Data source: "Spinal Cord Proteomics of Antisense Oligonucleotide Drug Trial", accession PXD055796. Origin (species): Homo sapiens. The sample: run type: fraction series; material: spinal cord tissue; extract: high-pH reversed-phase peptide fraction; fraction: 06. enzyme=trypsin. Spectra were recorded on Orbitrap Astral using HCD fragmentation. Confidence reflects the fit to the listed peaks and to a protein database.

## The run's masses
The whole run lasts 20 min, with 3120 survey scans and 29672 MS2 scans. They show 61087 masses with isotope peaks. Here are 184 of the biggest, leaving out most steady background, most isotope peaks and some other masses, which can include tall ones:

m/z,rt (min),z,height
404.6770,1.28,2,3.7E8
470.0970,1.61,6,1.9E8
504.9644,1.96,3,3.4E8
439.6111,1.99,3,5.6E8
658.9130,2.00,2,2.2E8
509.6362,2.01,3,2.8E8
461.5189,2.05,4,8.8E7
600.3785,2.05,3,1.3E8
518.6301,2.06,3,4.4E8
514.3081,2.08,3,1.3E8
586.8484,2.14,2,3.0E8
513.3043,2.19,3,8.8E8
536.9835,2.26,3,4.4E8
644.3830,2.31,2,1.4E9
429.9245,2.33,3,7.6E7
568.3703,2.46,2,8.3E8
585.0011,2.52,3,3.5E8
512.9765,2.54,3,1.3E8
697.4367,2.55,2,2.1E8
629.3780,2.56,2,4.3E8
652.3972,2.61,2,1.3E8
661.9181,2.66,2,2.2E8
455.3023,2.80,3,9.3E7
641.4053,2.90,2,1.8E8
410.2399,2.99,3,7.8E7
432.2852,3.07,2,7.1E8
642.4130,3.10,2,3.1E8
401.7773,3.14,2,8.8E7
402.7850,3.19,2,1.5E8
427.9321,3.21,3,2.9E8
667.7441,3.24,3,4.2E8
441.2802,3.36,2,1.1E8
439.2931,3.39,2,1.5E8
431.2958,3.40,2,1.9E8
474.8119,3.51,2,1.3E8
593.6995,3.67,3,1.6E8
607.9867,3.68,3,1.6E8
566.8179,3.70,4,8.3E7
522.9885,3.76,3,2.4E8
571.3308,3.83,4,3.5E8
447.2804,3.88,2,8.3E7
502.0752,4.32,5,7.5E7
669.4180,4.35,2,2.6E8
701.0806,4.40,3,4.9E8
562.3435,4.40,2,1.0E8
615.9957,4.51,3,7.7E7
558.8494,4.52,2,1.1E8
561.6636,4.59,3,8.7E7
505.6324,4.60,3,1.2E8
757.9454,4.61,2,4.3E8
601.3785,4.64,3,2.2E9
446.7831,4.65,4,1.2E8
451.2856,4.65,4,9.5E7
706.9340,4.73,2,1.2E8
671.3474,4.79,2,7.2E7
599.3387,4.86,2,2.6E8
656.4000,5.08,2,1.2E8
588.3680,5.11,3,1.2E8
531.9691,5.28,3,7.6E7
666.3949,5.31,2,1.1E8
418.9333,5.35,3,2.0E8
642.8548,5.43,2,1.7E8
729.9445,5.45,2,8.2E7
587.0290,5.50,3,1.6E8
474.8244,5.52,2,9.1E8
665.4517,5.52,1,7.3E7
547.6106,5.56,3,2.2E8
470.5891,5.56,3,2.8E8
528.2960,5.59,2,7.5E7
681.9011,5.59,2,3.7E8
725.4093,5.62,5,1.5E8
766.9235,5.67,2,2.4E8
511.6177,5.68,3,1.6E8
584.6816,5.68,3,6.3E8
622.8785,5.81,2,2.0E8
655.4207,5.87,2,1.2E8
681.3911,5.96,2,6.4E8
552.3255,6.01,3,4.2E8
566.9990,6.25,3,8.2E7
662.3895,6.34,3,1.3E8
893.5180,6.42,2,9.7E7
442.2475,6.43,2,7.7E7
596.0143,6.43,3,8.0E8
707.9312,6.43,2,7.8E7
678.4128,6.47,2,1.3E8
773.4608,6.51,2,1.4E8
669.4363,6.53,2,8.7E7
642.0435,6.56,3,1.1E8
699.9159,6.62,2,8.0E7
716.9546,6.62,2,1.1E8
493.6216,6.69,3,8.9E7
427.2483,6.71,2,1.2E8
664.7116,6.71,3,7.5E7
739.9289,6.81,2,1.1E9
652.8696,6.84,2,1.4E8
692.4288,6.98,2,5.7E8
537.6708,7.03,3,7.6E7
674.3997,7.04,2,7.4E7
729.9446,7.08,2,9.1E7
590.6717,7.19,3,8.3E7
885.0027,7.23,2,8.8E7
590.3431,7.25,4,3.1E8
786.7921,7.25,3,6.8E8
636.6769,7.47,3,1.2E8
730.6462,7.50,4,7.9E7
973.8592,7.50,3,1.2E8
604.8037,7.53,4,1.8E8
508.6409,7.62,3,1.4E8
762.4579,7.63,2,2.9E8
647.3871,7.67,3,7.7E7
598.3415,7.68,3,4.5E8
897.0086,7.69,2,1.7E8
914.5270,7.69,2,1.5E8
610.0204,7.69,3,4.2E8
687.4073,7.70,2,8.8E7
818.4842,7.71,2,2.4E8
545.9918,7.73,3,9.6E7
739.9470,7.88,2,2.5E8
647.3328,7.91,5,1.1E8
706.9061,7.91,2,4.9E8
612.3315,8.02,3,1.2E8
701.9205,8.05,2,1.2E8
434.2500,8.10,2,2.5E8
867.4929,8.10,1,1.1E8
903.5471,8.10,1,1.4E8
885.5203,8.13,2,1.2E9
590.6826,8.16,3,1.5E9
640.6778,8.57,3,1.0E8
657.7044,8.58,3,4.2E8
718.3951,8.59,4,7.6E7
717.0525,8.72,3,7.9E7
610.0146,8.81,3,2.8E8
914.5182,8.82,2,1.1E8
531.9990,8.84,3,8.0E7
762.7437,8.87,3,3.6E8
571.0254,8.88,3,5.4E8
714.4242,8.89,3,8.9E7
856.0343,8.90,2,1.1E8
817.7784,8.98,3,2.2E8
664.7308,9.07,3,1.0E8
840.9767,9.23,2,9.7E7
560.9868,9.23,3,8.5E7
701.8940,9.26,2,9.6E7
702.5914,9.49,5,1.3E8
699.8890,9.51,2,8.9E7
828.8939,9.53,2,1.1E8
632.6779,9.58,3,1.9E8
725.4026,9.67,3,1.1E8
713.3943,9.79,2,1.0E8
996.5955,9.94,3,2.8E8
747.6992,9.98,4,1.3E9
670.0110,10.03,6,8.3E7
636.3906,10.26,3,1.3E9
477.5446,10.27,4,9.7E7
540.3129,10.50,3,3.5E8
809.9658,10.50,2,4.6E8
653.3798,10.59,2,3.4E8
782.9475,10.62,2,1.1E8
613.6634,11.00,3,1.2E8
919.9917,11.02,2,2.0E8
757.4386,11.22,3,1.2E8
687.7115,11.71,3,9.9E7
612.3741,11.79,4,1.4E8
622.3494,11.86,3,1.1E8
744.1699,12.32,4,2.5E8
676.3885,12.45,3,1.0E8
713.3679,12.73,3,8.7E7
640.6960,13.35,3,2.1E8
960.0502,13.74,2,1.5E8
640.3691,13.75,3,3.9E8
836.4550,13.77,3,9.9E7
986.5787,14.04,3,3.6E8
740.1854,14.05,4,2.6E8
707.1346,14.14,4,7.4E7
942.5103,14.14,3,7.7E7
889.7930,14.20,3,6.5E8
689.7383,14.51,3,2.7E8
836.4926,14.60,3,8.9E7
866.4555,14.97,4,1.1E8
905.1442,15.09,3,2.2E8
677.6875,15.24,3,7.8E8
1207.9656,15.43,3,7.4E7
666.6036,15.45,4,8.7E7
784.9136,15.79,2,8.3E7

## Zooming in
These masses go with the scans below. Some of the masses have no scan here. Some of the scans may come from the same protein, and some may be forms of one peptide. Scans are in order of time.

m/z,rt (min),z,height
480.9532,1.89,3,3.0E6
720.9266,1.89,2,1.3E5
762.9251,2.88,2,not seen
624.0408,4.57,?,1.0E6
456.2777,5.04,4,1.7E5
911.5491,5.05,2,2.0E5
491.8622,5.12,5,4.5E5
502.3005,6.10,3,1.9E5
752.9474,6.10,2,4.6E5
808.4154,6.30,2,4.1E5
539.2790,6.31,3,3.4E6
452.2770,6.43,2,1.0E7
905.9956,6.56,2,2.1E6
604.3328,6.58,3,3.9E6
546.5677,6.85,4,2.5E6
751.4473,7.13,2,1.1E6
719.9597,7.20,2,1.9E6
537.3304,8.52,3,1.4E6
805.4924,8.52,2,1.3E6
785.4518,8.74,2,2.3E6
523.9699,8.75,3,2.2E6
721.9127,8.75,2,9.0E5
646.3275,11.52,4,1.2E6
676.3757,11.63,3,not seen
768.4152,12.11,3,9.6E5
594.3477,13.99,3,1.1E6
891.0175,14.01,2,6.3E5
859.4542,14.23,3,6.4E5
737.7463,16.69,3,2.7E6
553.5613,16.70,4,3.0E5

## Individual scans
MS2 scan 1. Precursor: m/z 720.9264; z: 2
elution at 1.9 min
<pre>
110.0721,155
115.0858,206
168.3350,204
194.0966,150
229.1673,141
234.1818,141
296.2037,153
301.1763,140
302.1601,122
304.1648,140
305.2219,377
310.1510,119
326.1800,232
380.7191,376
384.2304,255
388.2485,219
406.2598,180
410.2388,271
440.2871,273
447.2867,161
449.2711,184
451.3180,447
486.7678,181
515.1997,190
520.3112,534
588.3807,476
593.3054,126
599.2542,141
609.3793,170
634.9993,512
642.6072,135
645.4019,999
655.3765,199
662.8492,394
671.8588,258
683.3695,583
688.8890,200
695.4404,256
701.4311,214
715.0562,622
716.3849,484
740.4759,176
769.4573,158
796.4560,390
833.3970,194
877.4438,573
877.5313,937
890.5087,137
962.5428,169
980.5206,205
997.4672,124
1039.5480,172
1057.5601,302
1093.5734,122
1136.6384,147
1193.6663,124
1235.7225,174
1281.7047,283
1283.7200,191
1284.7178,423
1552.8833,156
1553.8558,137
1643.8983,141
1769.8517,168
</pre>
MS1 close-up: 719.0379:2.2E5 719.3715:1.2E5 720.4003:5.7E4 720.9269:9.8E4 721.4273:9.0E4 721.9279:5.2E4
Peptide: (tmtpro)-TNYIGHK(tmtpro) 0.98
Protein: Thrombospondin-1 (THBS1, P07996)
Matched peaks:
451.3180	y1
588.3807	y2
645.4019	y3
406.2598	b1
520.3112	b2
683.3695	b3
796.4560	b4
740.4759	y4-18
486.7678	b6-18^2+
655.3765	a3
110.0721	immonium H

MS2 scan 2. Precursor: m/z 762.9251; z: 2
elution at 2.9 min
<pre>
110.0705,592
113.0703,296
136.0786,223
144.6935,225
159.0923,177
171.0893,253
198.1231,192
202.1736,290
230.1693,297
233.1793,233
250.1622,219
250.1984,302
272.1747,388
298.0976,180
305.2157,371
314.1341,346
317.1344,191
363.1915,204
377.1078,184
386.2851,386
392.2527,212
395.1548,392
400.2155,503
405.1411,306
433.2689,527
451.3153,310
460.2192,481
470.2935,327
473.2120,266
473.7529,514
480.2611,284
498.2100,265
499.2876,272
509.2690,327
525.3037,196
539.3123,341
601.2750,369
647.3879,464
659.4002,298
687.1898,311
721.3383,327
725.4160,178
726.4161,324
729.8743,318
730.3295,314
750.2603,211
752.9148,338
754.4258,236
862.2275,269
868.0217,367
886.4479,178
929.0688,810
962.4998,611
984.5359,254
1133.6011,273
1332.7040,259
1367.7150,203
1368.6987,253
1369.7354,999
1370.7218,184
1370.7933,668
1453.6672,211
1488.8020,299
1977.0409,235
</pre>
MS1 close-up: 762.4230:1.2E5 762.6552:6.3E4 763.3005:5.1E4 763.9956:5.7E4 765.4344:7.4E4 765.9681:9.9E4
Peptide: (tmtpro)-SGLYC(cam)STK(tmtpro) isolated at M+1 0.45; anything else 0.55
Protein: Growth factor receptor-bound protein 10 (GRB10, Q13322), if the peptide is right
Matched peaks:
451.3153	y1
400.2155	y4^2+
962.4998	y5
392.2527	b1
725.4160	b4
136.0786	immonium Y
305.2157	tag ion
726.4161	b4 iso1

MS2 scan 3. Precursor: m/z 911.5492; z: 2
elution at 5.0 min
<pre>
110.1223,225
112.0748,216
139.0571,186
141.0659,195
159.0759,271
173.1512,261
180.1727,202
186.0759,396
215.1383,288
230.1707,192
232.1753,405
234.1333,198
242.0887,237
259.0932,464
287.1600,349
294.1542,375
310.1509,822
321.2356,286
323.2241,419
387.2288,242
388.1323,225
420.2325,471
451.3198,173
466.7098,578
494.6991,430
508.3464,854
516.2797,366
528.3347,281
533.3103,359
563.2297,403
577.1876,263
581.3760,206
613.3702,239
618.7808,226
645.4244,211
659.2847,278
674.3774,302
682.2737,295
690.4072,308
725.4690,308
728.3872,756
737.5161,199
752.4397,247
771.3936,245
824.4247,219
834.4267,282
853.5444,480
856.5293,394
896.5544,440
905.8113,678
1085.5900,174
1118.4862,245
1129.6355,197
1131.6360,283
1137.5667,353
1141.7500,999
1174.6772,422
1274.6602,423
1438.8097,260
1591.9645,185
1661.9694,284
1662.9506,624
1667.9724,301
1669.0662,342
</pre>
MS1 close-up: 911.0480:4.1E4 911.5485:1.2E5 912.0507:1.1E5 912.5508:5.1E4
Peptide: (tmtpro)-K(tmtpro)DDSFLGK(tmtpro) 0.90
Protein: Alpha-parvin (PARVA, Q9NVD7)
Matched peaks:
451.3198	y1
508.3464	y2
1085.5900	y7
737.5161	b1

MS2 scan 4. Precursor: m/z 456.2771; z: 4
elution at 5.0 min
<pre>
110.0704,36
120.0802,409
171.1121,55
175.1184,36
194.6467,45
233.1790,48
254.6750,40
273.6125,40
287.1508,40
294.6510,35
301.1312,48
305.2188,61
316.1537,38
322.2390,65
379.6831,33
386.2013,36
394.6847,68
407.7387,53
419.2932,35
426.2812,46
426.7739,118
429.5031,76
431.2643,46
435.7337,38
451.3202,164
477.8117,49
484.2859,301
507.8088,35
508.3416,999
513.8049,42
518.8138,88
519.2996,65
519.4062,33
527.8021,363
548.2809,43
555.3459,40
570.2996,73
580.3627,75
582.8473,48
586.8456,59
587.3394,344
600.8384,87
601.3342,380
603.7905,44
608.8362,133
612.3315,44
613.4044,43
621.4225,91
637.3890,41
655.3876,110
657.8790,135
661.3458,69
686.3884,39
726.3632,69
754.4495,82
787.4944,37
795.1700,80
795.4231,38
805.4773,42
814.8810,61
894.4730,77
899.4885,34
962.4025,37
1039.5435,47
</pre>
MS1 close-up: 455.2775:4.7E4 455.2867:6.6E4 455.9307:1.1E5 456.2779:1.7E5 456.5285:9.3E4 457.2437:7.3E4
Peptide: (tmtpro)-K(tmtpro)DDSFLGK(tmtpro) 0.98
Protein: Alpha-parvin (PARVA, Q9NVD7)
Matched peaks:
451.3202	y1
508.3416	y2
254.6750	y2^2+
621.4225	y3
426.7739	b2^2+
484.2859	b3^2+
527.8021	b4^2+
601.3342	b5^2+
657.8790	b6^2+
686.3884	b7^2+
171.1121	LG internal
120.0802	immonium F

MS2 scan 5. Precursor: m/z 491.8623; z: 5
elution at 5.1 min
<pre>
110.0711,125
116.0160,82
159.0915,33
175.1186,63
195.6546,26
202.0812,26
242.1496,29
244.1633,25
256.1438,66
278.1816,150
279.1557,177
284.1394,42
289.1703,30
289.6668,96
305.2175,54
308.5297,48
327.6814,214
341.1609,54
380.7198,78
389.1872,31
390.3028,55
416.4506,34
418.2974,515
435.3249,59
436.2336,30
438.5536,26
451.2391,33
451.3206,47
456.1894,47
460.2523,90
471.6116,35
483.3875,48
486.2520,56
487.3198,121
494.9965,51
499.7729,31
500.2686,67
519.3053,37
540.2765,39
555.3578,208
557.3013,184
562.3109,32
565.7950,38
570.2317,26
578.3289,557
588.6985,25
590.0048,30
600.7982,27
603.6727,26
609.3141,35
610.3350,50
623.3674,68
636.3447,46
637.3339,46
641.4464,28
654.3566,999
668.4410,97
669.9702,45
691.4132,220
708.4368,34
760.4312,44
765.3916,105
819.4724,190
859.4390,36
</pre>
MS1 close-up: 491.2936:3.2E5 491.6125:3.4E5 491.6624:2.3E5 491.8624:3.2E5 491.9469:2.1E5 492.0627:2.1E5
Peptide: (tmtpro)-LHIPWGDNSNQQHGDK(tmtpro) isolated at M+1 0.99
Protein: Guanine nucleotide-binding protein subunit alpha-13 (GNA13, Q14344)
Matched peaks:
451.3206	y1
623.3674	y3
760.4312	y4
380.7198	y4^2+
565.7950	y7^2+
609.3141	y8^2+
418.2974	b1
555.3578	b2
278.1816	b2^2+
668.4410	b3
562.3109	b7^2+
436.2336	y5-17^2+
499.7729	y6-18^2+
500.2686	y6-17^2+
600.7982	y8-17^2+
610.3350	b8-18^2+
390.3028	a1
341.1609	PWG internal
456.1894	PWGD internal
570.2317	PWGDN internal
110.0711	immonium H
159.0915	immonium W

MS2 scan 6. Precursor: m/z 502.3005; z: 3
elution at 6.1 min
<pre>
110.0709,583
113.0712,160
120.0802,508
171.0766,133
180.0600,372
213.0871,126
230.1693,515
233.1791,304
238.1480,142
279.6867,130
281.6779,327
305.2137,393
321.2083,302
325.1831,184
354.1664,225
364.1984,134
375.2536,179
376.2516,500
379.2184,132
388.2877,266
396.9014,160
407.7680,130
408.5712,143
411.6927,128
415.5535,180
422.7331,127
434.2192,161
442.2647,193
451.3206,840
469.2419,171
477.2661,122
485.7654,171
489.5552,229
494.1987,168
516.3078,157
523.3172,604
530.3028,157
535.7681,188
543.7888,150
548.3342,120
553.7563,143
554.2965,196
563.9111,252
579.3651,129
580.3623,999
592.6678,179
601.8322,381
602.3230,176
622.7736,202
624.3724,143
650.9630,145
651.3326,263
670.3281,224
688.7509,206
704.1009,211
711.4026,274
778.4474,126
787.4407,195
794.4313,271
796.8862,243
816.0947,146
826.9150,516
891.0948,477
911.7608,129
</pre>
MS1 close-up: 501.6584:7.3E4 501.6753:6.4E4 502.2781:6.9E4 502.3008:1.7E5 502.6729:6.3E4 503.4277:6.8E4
Peptide: (tmtpro)-AFTSTLEK(tmtpro) 0.98
Protein: Uncharacterized protein KIAA2013 (KIAA2013, Q8IYS2)
Matched peaks:
451.3206	y1
580.3623	y2
376.2516	b1
523.3172	b2
624.3724	b3
711.4026	b4
281.6779	y2-18^2+
794.4313	b5-18
120.0802	immonium F
305.2137	tag ion

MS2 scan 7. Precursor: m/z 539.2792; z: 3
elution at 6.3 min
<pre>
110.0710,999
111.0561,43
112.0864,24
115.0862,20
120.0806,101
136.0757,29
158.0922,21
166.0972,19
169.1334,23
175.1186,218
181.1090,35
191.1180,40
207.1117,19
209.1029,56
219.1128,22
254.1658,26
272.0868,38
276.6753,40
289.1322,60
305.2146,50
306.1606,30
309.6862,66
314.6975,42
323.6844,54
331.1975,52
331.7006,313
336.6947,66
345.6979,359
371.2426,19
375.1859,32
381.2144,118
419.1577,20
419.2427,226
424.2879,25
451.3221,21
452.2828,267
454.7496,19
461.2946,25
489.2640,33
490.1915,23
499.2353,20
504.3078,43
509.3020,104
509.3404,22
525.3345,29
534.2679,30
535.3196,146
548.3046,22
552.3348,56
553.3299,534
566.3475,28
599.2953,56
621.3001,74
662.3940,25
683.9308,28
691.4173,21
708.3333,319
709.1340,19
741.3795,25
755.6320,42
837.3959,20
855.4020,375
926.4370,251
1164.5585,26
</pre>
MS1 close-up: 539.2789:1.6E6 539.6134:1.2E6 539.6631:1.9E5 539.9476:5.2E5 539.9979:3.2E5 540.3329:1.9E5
Peptide: (tmtpro)-FTHAFSSDLMR 0.99
Protein: Fructose-2,6-bisphosphatase TIGAR (TIGAR, Q9NQ88)
Matched peaks:
175.1186	y1
306.1606	y2
419.2427	y3
534.2679	y4
621.3001	y5
708.3333	y6
855.4020	y7
926.4370	y8
452.2828	b1
553.3299	b2
345.6979	b3^2+
381.2144	b4^2+
454.7496	b5^2+
599.2953	b8^2+
158.0922	y1-17
289.1322	y2-17
837.3959	y7-18
535.3196	b2-18
336.6947	b3-18^2+
489.2640	b6-18^2+
424.2879	a1
525.3345	a2
662.3940	a3
181.1090	HA-28 internal
191.1180	AF-28 internal
209.1029	HA internal
219.1128	AF internal
110.0710	immonium H
112.0864	immonium R-17
120.0806	immonium F
305.2146	tag ion

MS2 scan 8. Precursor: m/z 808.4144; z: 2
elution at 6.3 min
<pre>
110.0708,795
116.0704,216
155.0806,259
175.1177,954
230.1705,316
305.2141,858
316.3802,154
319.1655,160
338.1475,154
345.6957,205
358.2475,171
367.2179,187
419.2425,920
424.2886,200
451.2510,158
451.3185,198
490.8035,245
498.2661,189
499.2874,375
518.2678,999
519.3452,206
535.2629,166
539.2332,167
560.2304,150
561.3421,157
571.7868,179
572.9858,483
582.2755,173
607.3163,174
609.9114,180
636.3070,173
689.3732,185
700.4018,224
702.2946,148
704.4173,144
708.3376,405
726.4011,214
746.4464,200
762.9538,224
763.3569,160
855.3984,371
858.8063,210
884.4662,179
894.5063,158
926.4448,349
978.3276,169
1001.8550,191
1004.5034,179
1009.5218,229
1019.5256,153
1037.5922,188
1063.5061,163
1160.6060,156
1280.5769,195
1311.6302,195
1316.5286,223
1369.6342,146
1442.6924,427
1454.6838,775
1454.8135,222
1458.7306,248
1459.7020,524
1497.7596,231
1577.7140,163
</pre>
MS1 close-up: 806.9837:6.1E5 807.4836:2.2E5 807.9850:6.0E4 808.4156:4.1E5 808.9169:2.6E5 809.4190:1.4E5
The same neutral mass as scan 7, at another charge and at about the same time. The peaks in common include that scan's y1, y3, y6, y7 and y8.
Peptide: (tmtpro)-FTHAFSSDLMR 0.99
Protein: Fructose-2,6-bisphosphatase TIGAR (TIGAR, Q9NQ88)
Matched peaks:
175.1177	y1
419.2425	y3
708.3376	y6
855.3984	y7
926.4448	y8
1063.5061	y9
498.2661	b6^2+
424.2886	a1
110.0708	immonium H
305.2141	tag ion

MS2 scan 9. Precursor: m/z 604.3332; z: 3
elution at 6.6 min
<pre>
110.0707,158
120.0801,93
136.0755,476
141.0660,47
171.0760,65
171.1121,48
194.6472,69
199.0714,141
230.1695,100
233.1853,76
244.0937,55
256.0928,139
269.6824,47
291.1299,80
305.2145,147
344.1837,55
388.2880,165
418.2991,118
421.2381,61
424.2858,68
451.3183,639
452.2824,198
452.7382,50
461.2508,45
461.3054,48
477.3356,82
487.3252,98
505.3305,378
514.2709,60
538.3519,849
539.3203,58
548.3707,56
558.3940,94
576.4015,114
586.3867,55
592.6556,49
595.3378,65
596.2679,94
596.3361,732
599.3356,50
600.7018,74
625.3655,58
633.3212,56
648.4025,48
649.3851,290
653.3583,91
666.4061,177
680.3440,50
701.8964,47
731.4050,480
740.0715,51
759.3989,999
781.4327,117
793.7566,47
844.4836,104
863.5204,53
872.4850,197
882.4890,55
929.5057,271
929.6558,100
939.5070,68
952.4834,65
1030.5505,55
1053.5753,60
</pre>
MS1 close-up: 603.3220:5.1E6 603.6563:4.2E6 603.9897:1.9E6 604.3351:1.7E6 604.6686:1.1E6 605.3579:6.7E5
Peptide: (tmtpro)-FSGYLGTDQSK(tmtpro) 0.99
Protein: S-formylglutathione hydrolase (ESD, P10768)
Matched peaks:
451.3183	y1
538.3519	y2
269.6824	y2^2+
666.4061	y3
781.4327	y4
882.4890	y5
939.5070	y6
452.2824	b1
539.3203	b2
596.3361	b3
759.3989	b4
872.4850	b5
929.5057	b6
1030.5505	b7
648.4025	y3-18
649.3851	y3-17
461.2508	y6-18^2+
424.2858	a1
731.4050	a4
844.4836	a5
171.1121	LG internal
244.0937	DQ internal
120.0801	immonium F
136.0755	immonium Y
305.2145	tag ion

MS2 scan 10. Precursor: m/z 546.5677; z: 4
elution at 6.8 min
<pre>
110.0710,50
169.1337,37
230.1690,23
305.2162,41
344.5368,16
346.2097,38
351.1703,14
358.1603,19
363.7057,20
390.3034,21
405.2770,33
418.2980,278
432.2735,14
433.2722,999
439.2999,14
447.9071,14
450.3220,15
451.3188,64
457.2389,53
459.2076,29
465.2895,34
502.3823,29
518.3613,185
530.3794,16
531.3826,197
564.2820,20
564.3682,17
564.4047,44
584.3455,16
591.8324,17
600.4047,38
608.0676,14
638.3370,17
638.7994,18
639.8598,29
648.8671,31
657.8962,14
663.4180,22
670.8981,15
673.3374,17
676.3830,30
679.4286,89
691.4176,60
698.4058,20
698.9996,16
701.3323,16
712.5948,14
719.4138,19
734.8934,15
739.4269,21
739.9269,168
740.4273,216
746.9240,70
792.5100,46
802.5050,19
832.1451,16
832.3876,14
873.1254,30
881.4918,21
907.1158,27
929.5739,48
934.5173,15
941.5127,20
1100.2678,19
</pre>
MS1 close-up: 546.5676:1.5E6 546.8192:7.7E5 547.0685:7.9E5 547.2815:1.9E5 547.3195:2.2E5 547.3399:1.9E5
Peptide: (tmtpro)-LLC(cam)PVETHHIDIK(tmtpro) 0.99
Protein: von Willebrand factor A domain-containing protein 8 (VWA8, A3KMH1)
Matched peaks:
451.3188	y1
564.4047	y2
679.4286	y3
792.5100	y4
929.5739	y5
465.2895	y5^2+
584.3455	y7^2+
648.8671	y8^2+
698.4058	y9^2+
746.9240	y10^2+
418.2980	b1
531.3826	b2
691.4176	b3
639.8598	y8-18^2+
390.3034	a1
663.4180	a3
701.3323	PVETHH internal
110.0710	immonium H
305.2162	tag ion

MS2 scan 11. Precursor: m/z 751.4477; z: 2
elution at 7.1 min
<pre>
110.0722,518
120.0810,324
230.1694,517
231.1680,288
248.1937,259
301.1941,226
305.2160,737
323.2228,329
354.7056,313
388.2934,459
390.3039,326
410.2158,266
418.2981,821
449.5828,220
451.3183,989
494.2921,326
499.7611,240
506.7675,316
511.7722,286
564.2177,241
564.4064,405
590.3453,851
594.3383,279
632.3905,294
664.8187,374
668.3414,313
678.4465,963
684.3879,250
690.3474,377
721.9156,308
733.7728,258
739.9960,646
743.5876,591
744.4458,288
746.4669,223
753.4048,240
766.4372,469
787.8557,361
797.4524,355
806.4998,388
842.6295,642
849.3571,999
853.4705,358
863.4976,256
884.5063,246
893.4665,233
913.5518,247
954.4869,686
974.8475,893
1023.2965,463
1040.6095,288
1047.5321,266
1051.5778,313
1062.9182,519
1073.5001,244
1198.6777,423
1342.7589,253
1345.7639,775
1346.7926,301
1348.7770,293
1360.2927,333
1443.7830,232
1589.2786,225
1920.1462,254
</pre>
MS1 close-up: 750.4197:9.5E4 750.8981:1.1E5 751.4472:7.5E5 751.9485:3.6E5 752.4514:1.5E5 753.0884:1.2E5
Peptide: (tmtpro)-LGDYANLK(tmtpro) 0.98
Protein: Spectrin alpha chain, erythrocytic 1 (SPTA1, P02549)
Matched peaks:
451.3183	y1
564.4064	y2
678.4465	y3
418.2981	b1
590.3453	b3
753.4048	b4
1051.5778	b7
390.3039	a1
305.2160	tag ion

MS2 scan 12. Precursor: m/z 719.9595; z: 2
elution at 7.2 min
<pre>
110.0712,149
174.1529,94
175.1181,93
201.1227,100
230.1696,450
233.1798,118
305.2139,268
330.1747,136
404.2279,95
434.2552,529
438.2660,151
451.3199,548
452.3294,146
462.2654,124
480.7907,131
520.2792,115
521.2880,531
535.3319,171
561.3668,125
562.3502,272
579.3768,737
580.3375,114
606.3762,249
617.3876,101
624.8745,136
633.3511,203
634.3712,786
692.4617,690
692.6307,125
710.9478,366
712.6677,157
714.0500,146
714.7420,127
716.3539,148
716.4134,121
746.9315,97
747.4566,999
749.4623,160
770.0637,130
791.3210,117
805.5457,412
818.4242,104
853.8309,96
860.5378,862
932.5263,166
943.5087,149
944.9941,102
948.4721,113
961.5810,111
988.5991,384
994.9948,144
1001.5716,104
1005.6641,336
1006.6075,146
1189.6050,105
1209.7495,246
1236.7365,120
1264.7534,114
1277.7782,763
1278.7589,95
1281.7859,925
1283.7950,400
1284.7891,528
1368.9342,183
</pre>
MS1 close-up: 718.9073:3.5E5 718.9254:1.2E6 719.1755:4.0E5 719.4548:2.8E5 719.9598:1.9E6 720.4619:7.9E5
Peptide: (tmtpro)-ESLLLQK(tmtpro) 0.98
Protein: Spectrin alpha chain, erythrocytic 1 (SPTA1, P02549)
Matched peaks:
451.3199	y1
579.3768	y2
692.4617	y3
805.5457	y4
1005.6641	y6
434.2552	b1
521.2880	b2
634.3712	b3
747.4566	b4
860.5378	b5
988.5991	b6
561.3668	y2-18
562.3502	y2-17
606.3762	a3
710.9478	parent-18^2+
201.1227	SL internal
305.2139	tag ion

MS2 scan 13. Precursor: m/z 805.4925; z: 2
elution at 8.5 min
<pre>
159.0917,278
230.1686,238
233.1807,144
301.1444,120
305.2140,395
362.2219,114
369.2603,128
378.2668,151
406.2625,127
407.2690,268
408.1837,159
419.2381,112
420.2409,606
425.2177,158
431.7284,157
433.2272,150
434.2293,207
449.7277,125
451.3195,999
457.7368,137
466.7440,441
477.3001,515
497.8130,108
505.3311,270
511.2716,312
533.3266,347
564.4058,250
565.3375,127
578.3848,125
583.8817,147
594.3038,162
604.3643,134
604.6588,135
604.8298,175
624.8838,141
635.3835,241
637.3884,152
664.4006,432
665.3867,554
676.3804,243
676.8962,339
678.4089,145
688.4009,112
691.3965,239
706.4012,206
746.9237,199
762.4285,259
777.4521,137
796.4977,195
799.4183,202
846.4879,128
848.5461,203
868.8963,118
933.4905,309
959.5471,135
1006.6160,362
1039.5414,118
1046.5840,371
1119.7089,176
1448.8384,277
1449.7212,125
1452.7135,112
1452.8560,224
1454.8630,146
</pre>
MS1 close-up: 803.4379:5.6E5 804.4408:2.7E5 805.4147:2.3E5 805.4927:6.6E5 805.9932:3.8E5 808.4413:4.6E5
Peptide: (tmtpro)-DLASAGNLLK(tmtpro) 0.99
Protein: Spectrin alpha chain, erythrocytic 1 (SPTA1, P02549)
Matched peaks:
451.3195	y1
564.4058	y2
848.5461	y5
1006.6160	y7
420.2409	b1
533.3266	b2
604.3643	b3
691.3965	b4
762.4285	b5
933.4905	b7
1046.5840	b8
505.3311	a2
796.4977	parent-18^2+
305.2140	tag ion

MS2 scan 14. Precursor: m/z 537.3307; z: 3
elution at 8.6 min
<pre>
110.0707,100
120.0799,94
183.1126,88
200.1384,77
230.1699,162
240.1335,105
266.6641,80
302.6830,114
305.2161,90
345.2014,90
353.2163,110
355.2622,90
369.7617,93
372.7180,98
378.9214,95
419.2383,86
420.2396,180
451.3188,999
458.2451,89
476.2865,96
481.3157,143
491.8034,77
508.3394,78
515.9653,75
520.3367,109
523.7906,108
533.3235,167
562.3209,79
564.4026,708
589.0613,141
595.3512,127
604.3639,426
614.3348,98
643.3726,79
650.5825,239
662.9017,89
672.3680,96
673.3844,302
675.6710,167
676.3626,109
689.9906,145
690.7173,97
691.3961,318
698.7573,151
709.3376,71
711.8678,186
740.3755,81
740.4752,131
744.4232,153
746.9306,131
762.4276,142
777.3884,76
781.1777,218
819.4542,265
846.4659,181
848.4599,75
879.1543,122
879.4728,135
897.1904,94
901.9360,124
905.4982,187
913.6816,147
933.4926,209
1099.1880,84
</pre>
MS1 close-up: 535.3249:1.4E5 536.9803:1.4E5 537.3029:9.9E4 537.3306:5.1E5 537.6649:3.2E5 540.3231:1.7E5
Same neutral mass as scan 13, at another charge and at about the same time. Shared peaks include scan 13's b1, b2, b3, b4, b5, b7, y1 and y2.
Peptide: (tmtpro)-DLASAGNLLK(tmtpro) 0.99
Protein: Spectrin alpha chain, erythrocytic 1 (SPTA1, P02549)
Matched peaks:
451.3188	y1
564.4026	y2
420.2396	b1
533.3235	b2
604.3639	b3
691.3961	b4
762.4276	b5
819.4542	b6
933.4926	b7
673.3844	b4-18
744.4232	b5-18
905.4982	a7
305.2161	tag ion

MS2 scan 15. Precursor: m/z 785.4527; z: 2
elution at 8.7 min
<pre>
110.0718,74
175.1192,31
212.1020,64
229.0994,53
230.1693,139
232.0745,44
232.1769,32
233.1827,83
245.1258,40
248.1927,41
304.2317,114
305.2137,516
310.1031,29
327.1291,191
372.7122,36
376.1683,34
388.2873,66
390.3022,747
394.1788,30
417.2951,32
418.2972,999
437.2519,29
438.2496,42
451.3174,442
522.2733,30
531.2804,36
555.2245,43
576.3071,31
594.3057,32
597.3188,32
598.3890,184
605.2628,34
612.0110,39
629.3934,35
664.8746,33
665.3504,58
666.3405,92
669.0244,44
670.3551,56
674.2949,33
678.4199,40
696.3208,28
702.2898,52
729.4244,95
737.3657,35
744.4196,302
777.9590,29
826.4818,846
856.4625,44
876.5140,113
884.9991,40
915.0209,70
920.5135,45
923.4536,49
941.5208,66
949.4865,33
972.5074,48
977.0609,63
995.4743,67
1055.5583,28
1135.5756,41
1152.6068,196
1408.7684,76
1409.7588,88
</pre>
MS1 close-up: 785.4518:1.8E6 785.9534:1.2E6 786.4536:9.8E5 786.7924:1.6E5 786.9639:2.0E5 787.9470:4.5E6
Peptide: (tmtpro)-LPNDPMFK(tmtpro) 0.99
Protein: Citrate synthase, mitochondrial (CS, O75390)
Matched peaks:
451.3174	y1
598.3890	y2
729.4244	y3
826.4818	y4
941.5208	y5
1055.5583	y6
1152.6068	y7
418.2972	b1
629.3934	b3
744.4196	b4
972.5074	b6
1135.5756	y7-17
390.3022	a1
212.1020	PN internal
229.0994	PM internal
327.1291	PND internal
376.1683	PMF internal
555.2245	PNDPM internal
702.2898	PNDPMF internal
305.2137	tag ion

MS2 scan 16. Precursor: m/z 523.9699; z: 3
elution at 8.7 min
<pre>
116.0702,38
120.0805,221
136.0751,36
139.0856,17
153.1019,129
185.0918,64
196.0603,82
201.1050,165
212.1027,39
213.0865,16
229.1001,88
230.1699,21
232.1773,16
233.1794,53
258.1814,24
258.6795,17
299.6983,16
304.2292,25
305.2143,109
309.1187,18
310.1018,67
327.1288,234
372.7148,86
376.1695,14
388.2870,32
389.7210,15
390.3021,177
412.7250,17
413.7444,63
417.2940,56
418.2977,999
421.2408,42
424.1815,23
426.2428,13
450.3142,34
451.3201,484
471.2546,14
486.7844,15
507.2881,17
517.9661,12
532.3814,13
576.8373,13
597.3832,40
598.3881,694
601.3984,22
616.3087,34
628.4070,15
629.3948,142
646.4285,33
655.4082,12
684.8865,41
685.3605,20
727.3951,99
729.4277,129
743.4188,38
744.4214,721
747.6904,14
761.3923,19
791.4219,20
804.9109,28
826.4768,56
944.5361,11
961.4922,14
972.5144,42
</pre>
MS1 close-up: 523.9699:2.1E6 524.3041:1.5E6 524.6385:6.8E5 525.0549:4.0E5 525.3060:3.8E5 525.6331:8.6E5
The same neutral mass as scan 15, in a different charge state and at about the same time. Recurring here: scan 15's b1, b3, b4, b6, y1, y2, y3 and y4.
Peptide: (tmtpro)-LPNDPMFK(tmtpro) 0.99
Protein: Citrate synthase, mitochondrial (CS, O75390)
Matched peaks:
451.3201	y1
598.3881	y2
299.6983	y2^2+
729.4277	y3
826.4768	y4
413.7444	y4^2+
471.2546	y5^2+
418.2977	b1
629.3948	b3
744.4214	b4
972.5144	b6
727.3951	b4-17
390.3021	a1
601.3984	a3
517.9661	parent-18^3+
185.0918	DP-28 internal
201.1050	PM-28 internal
212.1027	PN internal
213.0865	DP internal
229.1001	PM internal
327.1288	PND internal
376.1695	PMF internal
424.1815	PNDP internal
120.0805	immonium F
305.2143	tag ion

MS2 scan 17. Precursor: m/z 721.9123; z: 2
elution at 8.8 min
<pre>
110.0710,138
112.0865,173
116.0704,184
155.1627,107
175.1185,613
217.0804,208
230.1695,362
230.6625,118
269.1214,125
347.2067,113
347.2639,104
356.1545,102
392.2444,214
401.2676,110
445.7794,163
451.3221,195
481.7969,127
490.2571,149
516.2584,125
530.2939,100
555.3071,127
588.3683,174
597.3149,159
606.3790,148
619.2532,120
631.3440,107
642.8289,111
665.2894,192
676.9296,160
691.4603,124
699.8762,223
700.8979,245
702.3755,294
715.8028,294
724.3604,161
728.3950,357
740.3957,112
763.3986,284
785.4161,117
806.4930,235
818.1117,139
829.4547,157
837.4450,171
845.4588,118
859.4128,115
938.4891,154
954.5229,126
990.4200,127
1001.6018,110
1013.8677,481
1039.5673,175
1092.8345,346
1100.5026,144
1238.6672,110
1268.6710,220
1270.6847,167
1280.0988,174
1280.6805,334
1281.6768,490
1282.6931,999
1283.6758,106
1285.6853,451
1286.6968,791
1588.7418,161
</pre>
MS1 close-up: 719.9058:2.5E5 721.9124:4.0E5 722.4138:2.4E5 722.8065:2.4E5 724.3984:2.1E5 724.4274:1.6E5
Peptide: (tmtpro)-SLTLSFVSER 0.90
Protein: Leucine zipper protein 1 (LUZP1, Q86V48)
Matched peaks:
175.1185	y1
490.2571	y4
724.3604	y6
837.4450	y7
938.4891	y8
392.2444	b1
606.3790	b3
806.4930	b5
588.3683	b3-18
112.0865	immonium R-17

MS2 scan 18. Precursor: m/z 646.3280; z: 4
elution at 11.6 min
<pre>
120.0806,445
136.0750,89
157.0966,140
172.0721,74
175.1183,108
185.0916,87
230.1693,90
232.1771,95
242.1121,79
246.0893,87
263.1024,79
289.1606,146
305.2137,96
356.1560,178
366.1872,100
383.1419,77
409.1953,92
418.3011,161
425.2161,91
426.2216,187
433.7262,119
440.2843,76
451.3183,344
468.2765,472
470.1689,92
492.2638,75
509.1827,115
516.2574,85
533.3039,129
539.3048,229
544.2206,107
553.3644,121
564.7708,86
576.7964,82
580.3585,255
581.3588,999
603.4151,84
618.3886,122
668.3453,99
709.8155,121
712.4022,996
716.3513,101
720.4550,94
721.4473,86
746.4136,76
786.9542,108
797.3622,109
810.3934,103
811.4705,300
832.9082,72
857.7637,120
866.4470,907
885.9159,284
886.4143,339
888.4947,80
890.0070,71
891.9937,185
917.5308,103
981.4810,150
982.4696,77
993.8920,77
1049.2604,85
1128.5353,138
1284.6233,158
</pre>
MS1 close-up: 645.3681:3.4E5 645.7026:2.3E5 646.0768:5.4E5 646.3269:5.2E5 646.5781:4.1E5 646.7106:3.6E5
Peptide: (tmtpro)-YIMVPSGNMGVFDPTEIHNR isolated at M+1 0.99
Protein: Protein cornichon homolog 4 (CNIH4, Q9P003)
Matched peaks:
175.1183	y1
289.1606	y2
426.2216	y3
539.3048	y4
668.3453	y5
866.4470	y7
433.7262	y7^2+
981.4810	y8
1128.5353	y9
564.7708	y9^2+
1284.6233	y11
885.9159	y16^2+
468.2765	b1
581.3588	b2
712.4022	b3
811.4705	b4
409.1953	y3-17
425.2161	y7-17^2+
440.2843	a1
553.3644	a2
157.0966	GV internal
172.0721	GN internal
185.0916	PS internal
242.1121	PSG internal
246.0893	NM internal
263.1024	FD internal
356.1560	PSGN internal
544.2206	PSGNMG internal
120.0806	immonium F
136.0750	immonium Y
305.2137	tag ion
886.4143	y16^2+ iso1

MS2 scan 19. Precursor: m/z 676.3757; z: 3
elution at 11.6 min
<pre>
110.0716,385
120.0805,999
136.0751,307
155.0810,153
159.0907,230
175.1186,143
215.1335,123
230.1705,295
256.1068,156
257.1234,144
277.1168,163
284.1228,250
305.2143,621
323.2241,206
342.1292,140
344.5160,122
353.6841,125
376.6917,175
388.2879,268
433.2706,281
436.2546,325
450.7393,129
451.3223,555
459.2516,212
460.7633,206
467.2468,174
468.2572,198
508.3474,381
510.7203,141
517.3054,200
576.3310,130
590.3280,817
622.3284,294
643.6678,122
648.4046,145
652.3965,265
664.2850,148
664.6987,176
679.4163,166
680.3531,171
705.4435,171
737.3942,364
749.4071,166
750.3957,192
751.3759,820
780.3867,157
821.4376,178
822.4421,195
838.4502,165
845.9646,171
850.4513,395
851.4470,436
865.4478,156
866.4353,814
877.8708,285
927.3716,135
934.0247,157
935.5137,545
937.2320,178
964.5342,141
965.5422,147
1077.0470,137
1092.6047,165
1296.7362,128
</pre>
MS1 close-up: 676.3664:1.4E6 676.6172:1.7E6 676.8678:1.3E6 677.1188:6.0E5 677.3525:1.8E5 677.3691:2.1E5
Peptide: (tmtpro)-GPMFELLPGESNK(tmtpro) 0.99
Protein: Serglycin (SRGN, P10124)
Matched peaks:
451.3223	y1
652.3965	y3
838.4502	y5
935.5137	y6
468.2572	y6^2+
590.3280	b3
737.3942	b4
866.4353	b5
1092.6047	b7
821.4376	y5-17
459.2516	y6-18^2+
284.1228	PGE internal
120.0805	immonium F
305.2143	tag ion

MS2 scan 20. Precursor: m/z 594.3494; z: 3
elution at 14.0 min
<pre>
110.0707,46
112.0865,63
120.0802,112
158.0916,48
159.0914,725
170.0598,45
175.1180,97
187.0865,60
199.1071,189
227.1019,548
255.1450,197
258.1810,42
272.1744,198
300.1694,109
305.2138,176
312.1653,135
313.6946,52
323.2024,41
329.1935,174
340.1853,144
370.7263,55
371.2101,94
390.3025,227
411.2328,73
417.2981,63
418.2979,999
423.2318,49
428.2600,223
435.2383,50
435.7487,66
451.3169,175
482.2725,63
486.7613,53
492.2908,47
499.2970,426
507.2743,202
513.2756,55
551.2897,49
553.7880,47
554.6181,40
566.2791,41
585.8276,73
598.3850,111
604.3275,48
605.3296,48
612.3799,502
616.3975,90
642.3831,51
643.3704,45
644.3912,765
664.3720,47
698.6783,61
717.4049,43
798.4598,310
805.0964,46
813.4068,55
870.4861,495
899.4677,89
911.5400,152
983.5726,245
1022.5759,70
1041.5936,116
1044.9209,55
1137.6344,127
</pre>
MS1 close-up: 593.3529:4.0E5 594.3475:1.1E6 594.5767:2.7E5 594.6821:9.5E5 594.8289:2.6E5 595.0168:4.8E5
Peptide: (tmtpro)-IPEPELWLAVGPR 0.99
Protein: L-fucose kinase (FCSK, Q8N0W3)
Matched peaks:
175.1180	y1
272.1744	y2
329.1935	y3
428.2600	y4
499.2970	y5
612.3799	y6
798.4598	y7
911.5400	y8
1137.6344	y10
418.2979	b1
644.3912	b3
870.4861	b5
983.5726	b6
158.0916	y1-17
255.1450	y2-17
312.1653	y3-17
411.2328	y4-17
482.2725	y5-17
1022.5759	y9-18
390.3025	a1
616.3975	a3
199.1071	PE-28 internal
227.1019	PE internal
300.1694	LW internal
340.1853	PEL internal
566.2791	PEPEL internal
112.0865	immonium R-17
159.0914	immonium W
305.2138	tag ion

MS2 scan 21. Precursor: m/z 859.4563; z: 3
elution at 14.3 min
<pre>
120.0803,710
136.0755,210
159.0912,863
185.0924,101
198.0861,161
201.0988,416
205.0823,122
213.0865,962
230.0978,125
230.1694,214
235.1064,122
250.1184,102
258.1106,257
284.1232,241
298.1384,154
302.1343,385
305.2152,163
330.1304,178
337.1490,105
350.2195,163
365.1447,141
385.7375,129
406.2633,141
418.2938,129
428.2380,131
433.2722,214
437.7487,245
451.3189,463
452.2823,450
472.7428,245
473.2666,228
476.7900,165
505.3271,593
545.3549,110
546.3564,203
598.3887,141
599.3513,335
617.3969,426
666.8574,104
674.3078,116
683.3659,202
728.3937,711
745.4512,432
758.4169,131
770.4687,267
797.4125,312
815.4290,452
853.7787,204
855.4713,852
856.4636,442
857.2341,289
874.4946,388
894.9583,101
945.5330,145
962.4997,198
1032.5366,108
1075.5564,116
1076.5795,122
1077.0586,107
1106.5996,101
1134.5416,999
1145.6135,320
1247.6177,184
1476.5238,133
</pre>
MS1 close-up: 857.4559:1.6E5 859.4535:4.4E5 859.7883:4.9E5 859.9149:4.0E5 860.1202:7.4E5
Peptide: (tmtpro)-QLAQEAEAWLNYPC(cam)FK(tmtpro) 0.99
Protein: 2'-5'-oligoadenylate synthase 1 (OAS1, P00973)
Matched peaks:
451.3189	y1
598.3887	y2
758.4169	y3
855.4713	y4
428.2380	y4^2+
433.2722	b1
546.3564	b2
617.3969	b3
745.4512	b4
874.4946	b5
945.5330	b6
1145.6135	b8
853.7787	parent-17^3+
330.1304	EAE internal
120.0803	immonium F
136.0755	immonium Y
159.0912	immonium W
305.2152	tag ion

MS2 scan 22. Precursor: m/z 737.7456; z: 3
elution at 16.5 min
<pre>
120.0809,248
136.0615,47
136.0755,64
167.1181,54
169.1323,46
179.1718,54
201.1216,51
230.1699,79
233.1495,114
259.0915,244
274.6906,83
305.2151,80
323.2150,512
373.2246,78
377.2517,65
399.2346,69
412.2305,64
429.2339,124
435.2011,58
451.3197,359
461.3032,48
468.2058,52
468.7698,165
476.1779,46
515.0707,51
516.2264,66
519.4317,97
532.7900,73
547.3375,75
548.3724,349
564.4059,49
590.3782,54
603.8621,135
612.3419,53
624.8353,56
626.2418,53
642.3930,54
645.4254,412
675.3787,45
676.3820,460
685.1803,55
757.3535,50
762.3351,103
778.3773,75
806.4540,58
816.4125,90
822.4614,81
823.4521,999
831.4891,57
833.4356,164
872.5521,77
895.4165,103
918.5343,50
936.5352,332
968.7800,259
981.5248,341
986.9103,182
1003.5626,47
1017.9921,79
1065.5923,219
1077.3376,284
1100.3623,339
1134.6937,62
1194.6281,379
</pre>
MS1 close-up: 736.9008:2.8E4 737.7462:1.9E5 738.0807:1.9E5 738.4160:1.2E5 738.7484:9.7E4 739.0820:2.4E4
Peptide: (tmtpro)-IEEFLEEVLC(cam)PPK(tmtpro) 0.99
Protein: Chloride intracellular channel protein 4 (CLIC4, Q9Y696)
Matched peaks:
451.3197	y1
548.3724	y2
274.6906	y2^2+
645.4254	y3
323.2150	y3^2+
918.5343	y5
547.3375	b2
676.3820	b3
823.4521	b4
936.5352	b5
1065.5923	b6
1194.6281	b7
259.0915	EE internal
120.0809	immonium F
305.2151	tag ion

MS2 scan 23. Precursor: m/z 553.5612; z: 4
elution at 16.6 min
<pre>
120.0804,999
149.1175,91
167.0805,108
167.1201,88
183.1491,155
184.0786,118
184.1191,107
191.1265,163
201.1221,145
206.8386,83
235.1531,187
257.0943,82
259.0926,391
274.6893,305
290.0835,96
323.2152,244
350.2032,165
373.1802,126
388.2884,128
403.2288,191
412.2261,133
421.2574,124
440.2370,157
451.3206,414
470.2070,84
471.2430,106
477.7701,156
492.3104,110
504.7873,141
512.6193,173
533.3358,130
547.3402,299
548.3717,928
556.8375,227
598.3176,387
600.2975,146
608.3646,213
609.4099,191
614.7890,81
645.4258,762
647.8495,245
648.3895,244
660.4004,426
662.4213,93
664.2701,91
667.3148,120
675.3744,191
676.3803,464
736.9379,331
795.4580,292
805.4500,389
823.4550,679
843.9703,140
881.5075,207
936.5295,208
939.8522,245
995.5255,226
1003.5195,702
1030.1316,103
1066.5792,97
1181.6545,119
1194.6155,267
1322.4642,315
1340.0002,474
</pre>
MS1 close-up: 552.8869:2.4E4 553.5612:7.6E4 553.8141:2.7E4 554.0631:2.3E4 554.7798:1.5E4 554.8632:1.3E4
Same neutral mass as scan 22, in a different charge state and at about the same time. The peaks in common include that scan's b4, b5, b7, y1, y2, y2^2+, y3 and y3^2+.
Peptide: (tmtpro)-IEEFLEEVLC(cam)PPK(tmtpro) 0.99
Protein: Chloride intracellular channel protein 4 (CLIC4, Q9Y696)
Matched peaks:
451.3206	y1
548.3717	y2
274.6893	y2^2+
645.4258	y3
323.2152	y3^2+
805.4500	y4
403.2288	y4^2+
547.3402	b2
676.3803	b3
823.4550	b4
936.5295	b5
1194.6155	b7
648.3895	a3
795.4580	a4
259.0926	EE internal
471.2430	LEEV internal
120.0804	immonium F

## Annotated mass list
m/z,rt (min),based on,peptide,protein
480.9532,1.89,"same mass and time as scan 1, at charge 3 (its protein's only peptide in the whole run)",(tmtpro)-TNYIGHK(tmtpro),THBS1 (rests on one peptide)
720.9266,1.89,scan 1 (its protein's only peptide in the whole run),(tmtpro)-TNYIGHK(tmtpro),THBS1 (rests on one peptide)
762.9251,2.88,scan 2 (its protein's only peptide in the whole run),(tmtpro)-SGLYC(cam)STK(tmtpro) isolated at M+1 (only a guess),"GRB10, if the peptide is right (rests on one peptide)"
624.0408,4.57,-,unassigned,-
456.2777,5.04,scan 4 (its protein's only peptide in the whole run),(tmtpro)-K(tmtpro)DDSFLGK(tmtpro),PARVA (rests on one peptide)
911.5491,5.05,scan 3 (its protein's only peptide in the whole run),(tmtpro)-K(tmtpro)DDSFLGK(tmtpro),PARVA (rests on one peptide)
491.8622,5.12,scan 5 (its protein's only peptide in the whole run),(tmtpro)-LHIPWGDNSNQQHGDK(tmtpro) isolated at M+1,GNA13 (rests on one peptide)
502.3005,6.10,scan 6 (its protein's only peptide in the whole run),(tmtpro)-AFTSTLEK(tmtpro),KIAA2013 (rests on one peptide)
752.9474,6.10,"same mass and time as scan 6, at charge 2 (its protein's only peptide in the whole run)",(tmtpro)-AFTSTLEK(tmtpro),KIAA2013 (rests on one peptide)
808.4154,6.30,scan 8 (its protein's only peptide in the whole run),(tmtpro)-FTHAFSSDLMR,TIGAR (rests on one peptide)
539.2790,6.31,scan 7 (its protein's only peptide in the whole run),(tmtpro)-FTHAFSSDLMR,TIGAR (rests on one peptide)
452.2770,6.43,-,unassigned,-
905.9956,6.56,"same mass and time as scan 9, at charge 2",(tmtpro)-FSGYLGTDQSK(tmtpro),ESD
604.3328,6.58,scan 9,(tmtpro)-FSGYLGTDQSK(tmtpro),ESD
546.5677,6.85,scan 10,(tmtpro)-LLC(cam)PVETHHIDIK(tmtpro),VWA8
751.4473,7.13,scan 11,(tmtpro)-LGDYANLK(tmtpro),SPTA1
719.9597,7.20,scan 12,(tmtpro)-ESLLLQK(tmtpro),SPTA1
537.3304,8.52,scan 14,(tmtpro)-DLASAGNLLK(tmtpro),SPTA1
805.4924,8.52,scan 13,(tmtpro)-DLASAGNLLK(tmtpro),SPTA1
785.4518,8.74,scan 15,(tmtpro)-LPNDPMFK(tmtpro),CS
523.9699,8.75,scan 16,(tmtpro)-LPNDPMFK(tmtpro),CS
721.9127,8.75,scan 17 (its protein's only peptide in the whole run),(tmtpro)-SLTLSFVSER,LUZP1 (rests on one peptide)
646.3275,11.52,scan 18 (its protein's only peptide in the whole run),(tmtpro)-YIMVPSGNMGVFDPTEIHNR isolated at M+1,CNIH4 (rests on one peptide)
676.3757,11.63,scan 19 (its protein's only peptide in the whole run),(tmtpro)-GPMFELLPGESNK(tmtpro),SRGN (rests on one peptide)
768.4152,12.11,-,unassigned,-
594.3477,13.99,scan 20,(tmtpro)-IPEPELWLAVGPR,FCSK
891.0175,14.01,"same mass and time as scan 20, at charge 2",(tmtpro)-IPEPELWLAVGPR,FCSK
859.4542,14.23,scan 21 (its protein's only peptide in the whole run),(tmtpro)-QLAQEAEAWLNYPC(cam)FK(tmtpro),OAS1 (rests on one peptide)
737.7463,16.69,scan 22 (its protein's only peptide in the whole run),(tmtpro)-IEEFLEEVLC(cam)PPK(tmtpro),CLIC4 (rests on one peptide)
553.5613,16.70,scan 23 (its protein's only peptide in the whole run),(tmtpro)-IEEFLEEVLC(cam)PPK(tmtpro),CLIC4 (rests on one peptide)

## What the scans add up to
- Scans 11, 12, 13 and 14: 3 peptides of Spectrin alpha chain, erythrocytic 1 (SPTA1, P02549). These scans cover residues 580-586, 1496-1503 and 1638-1647 of its 2419 residues.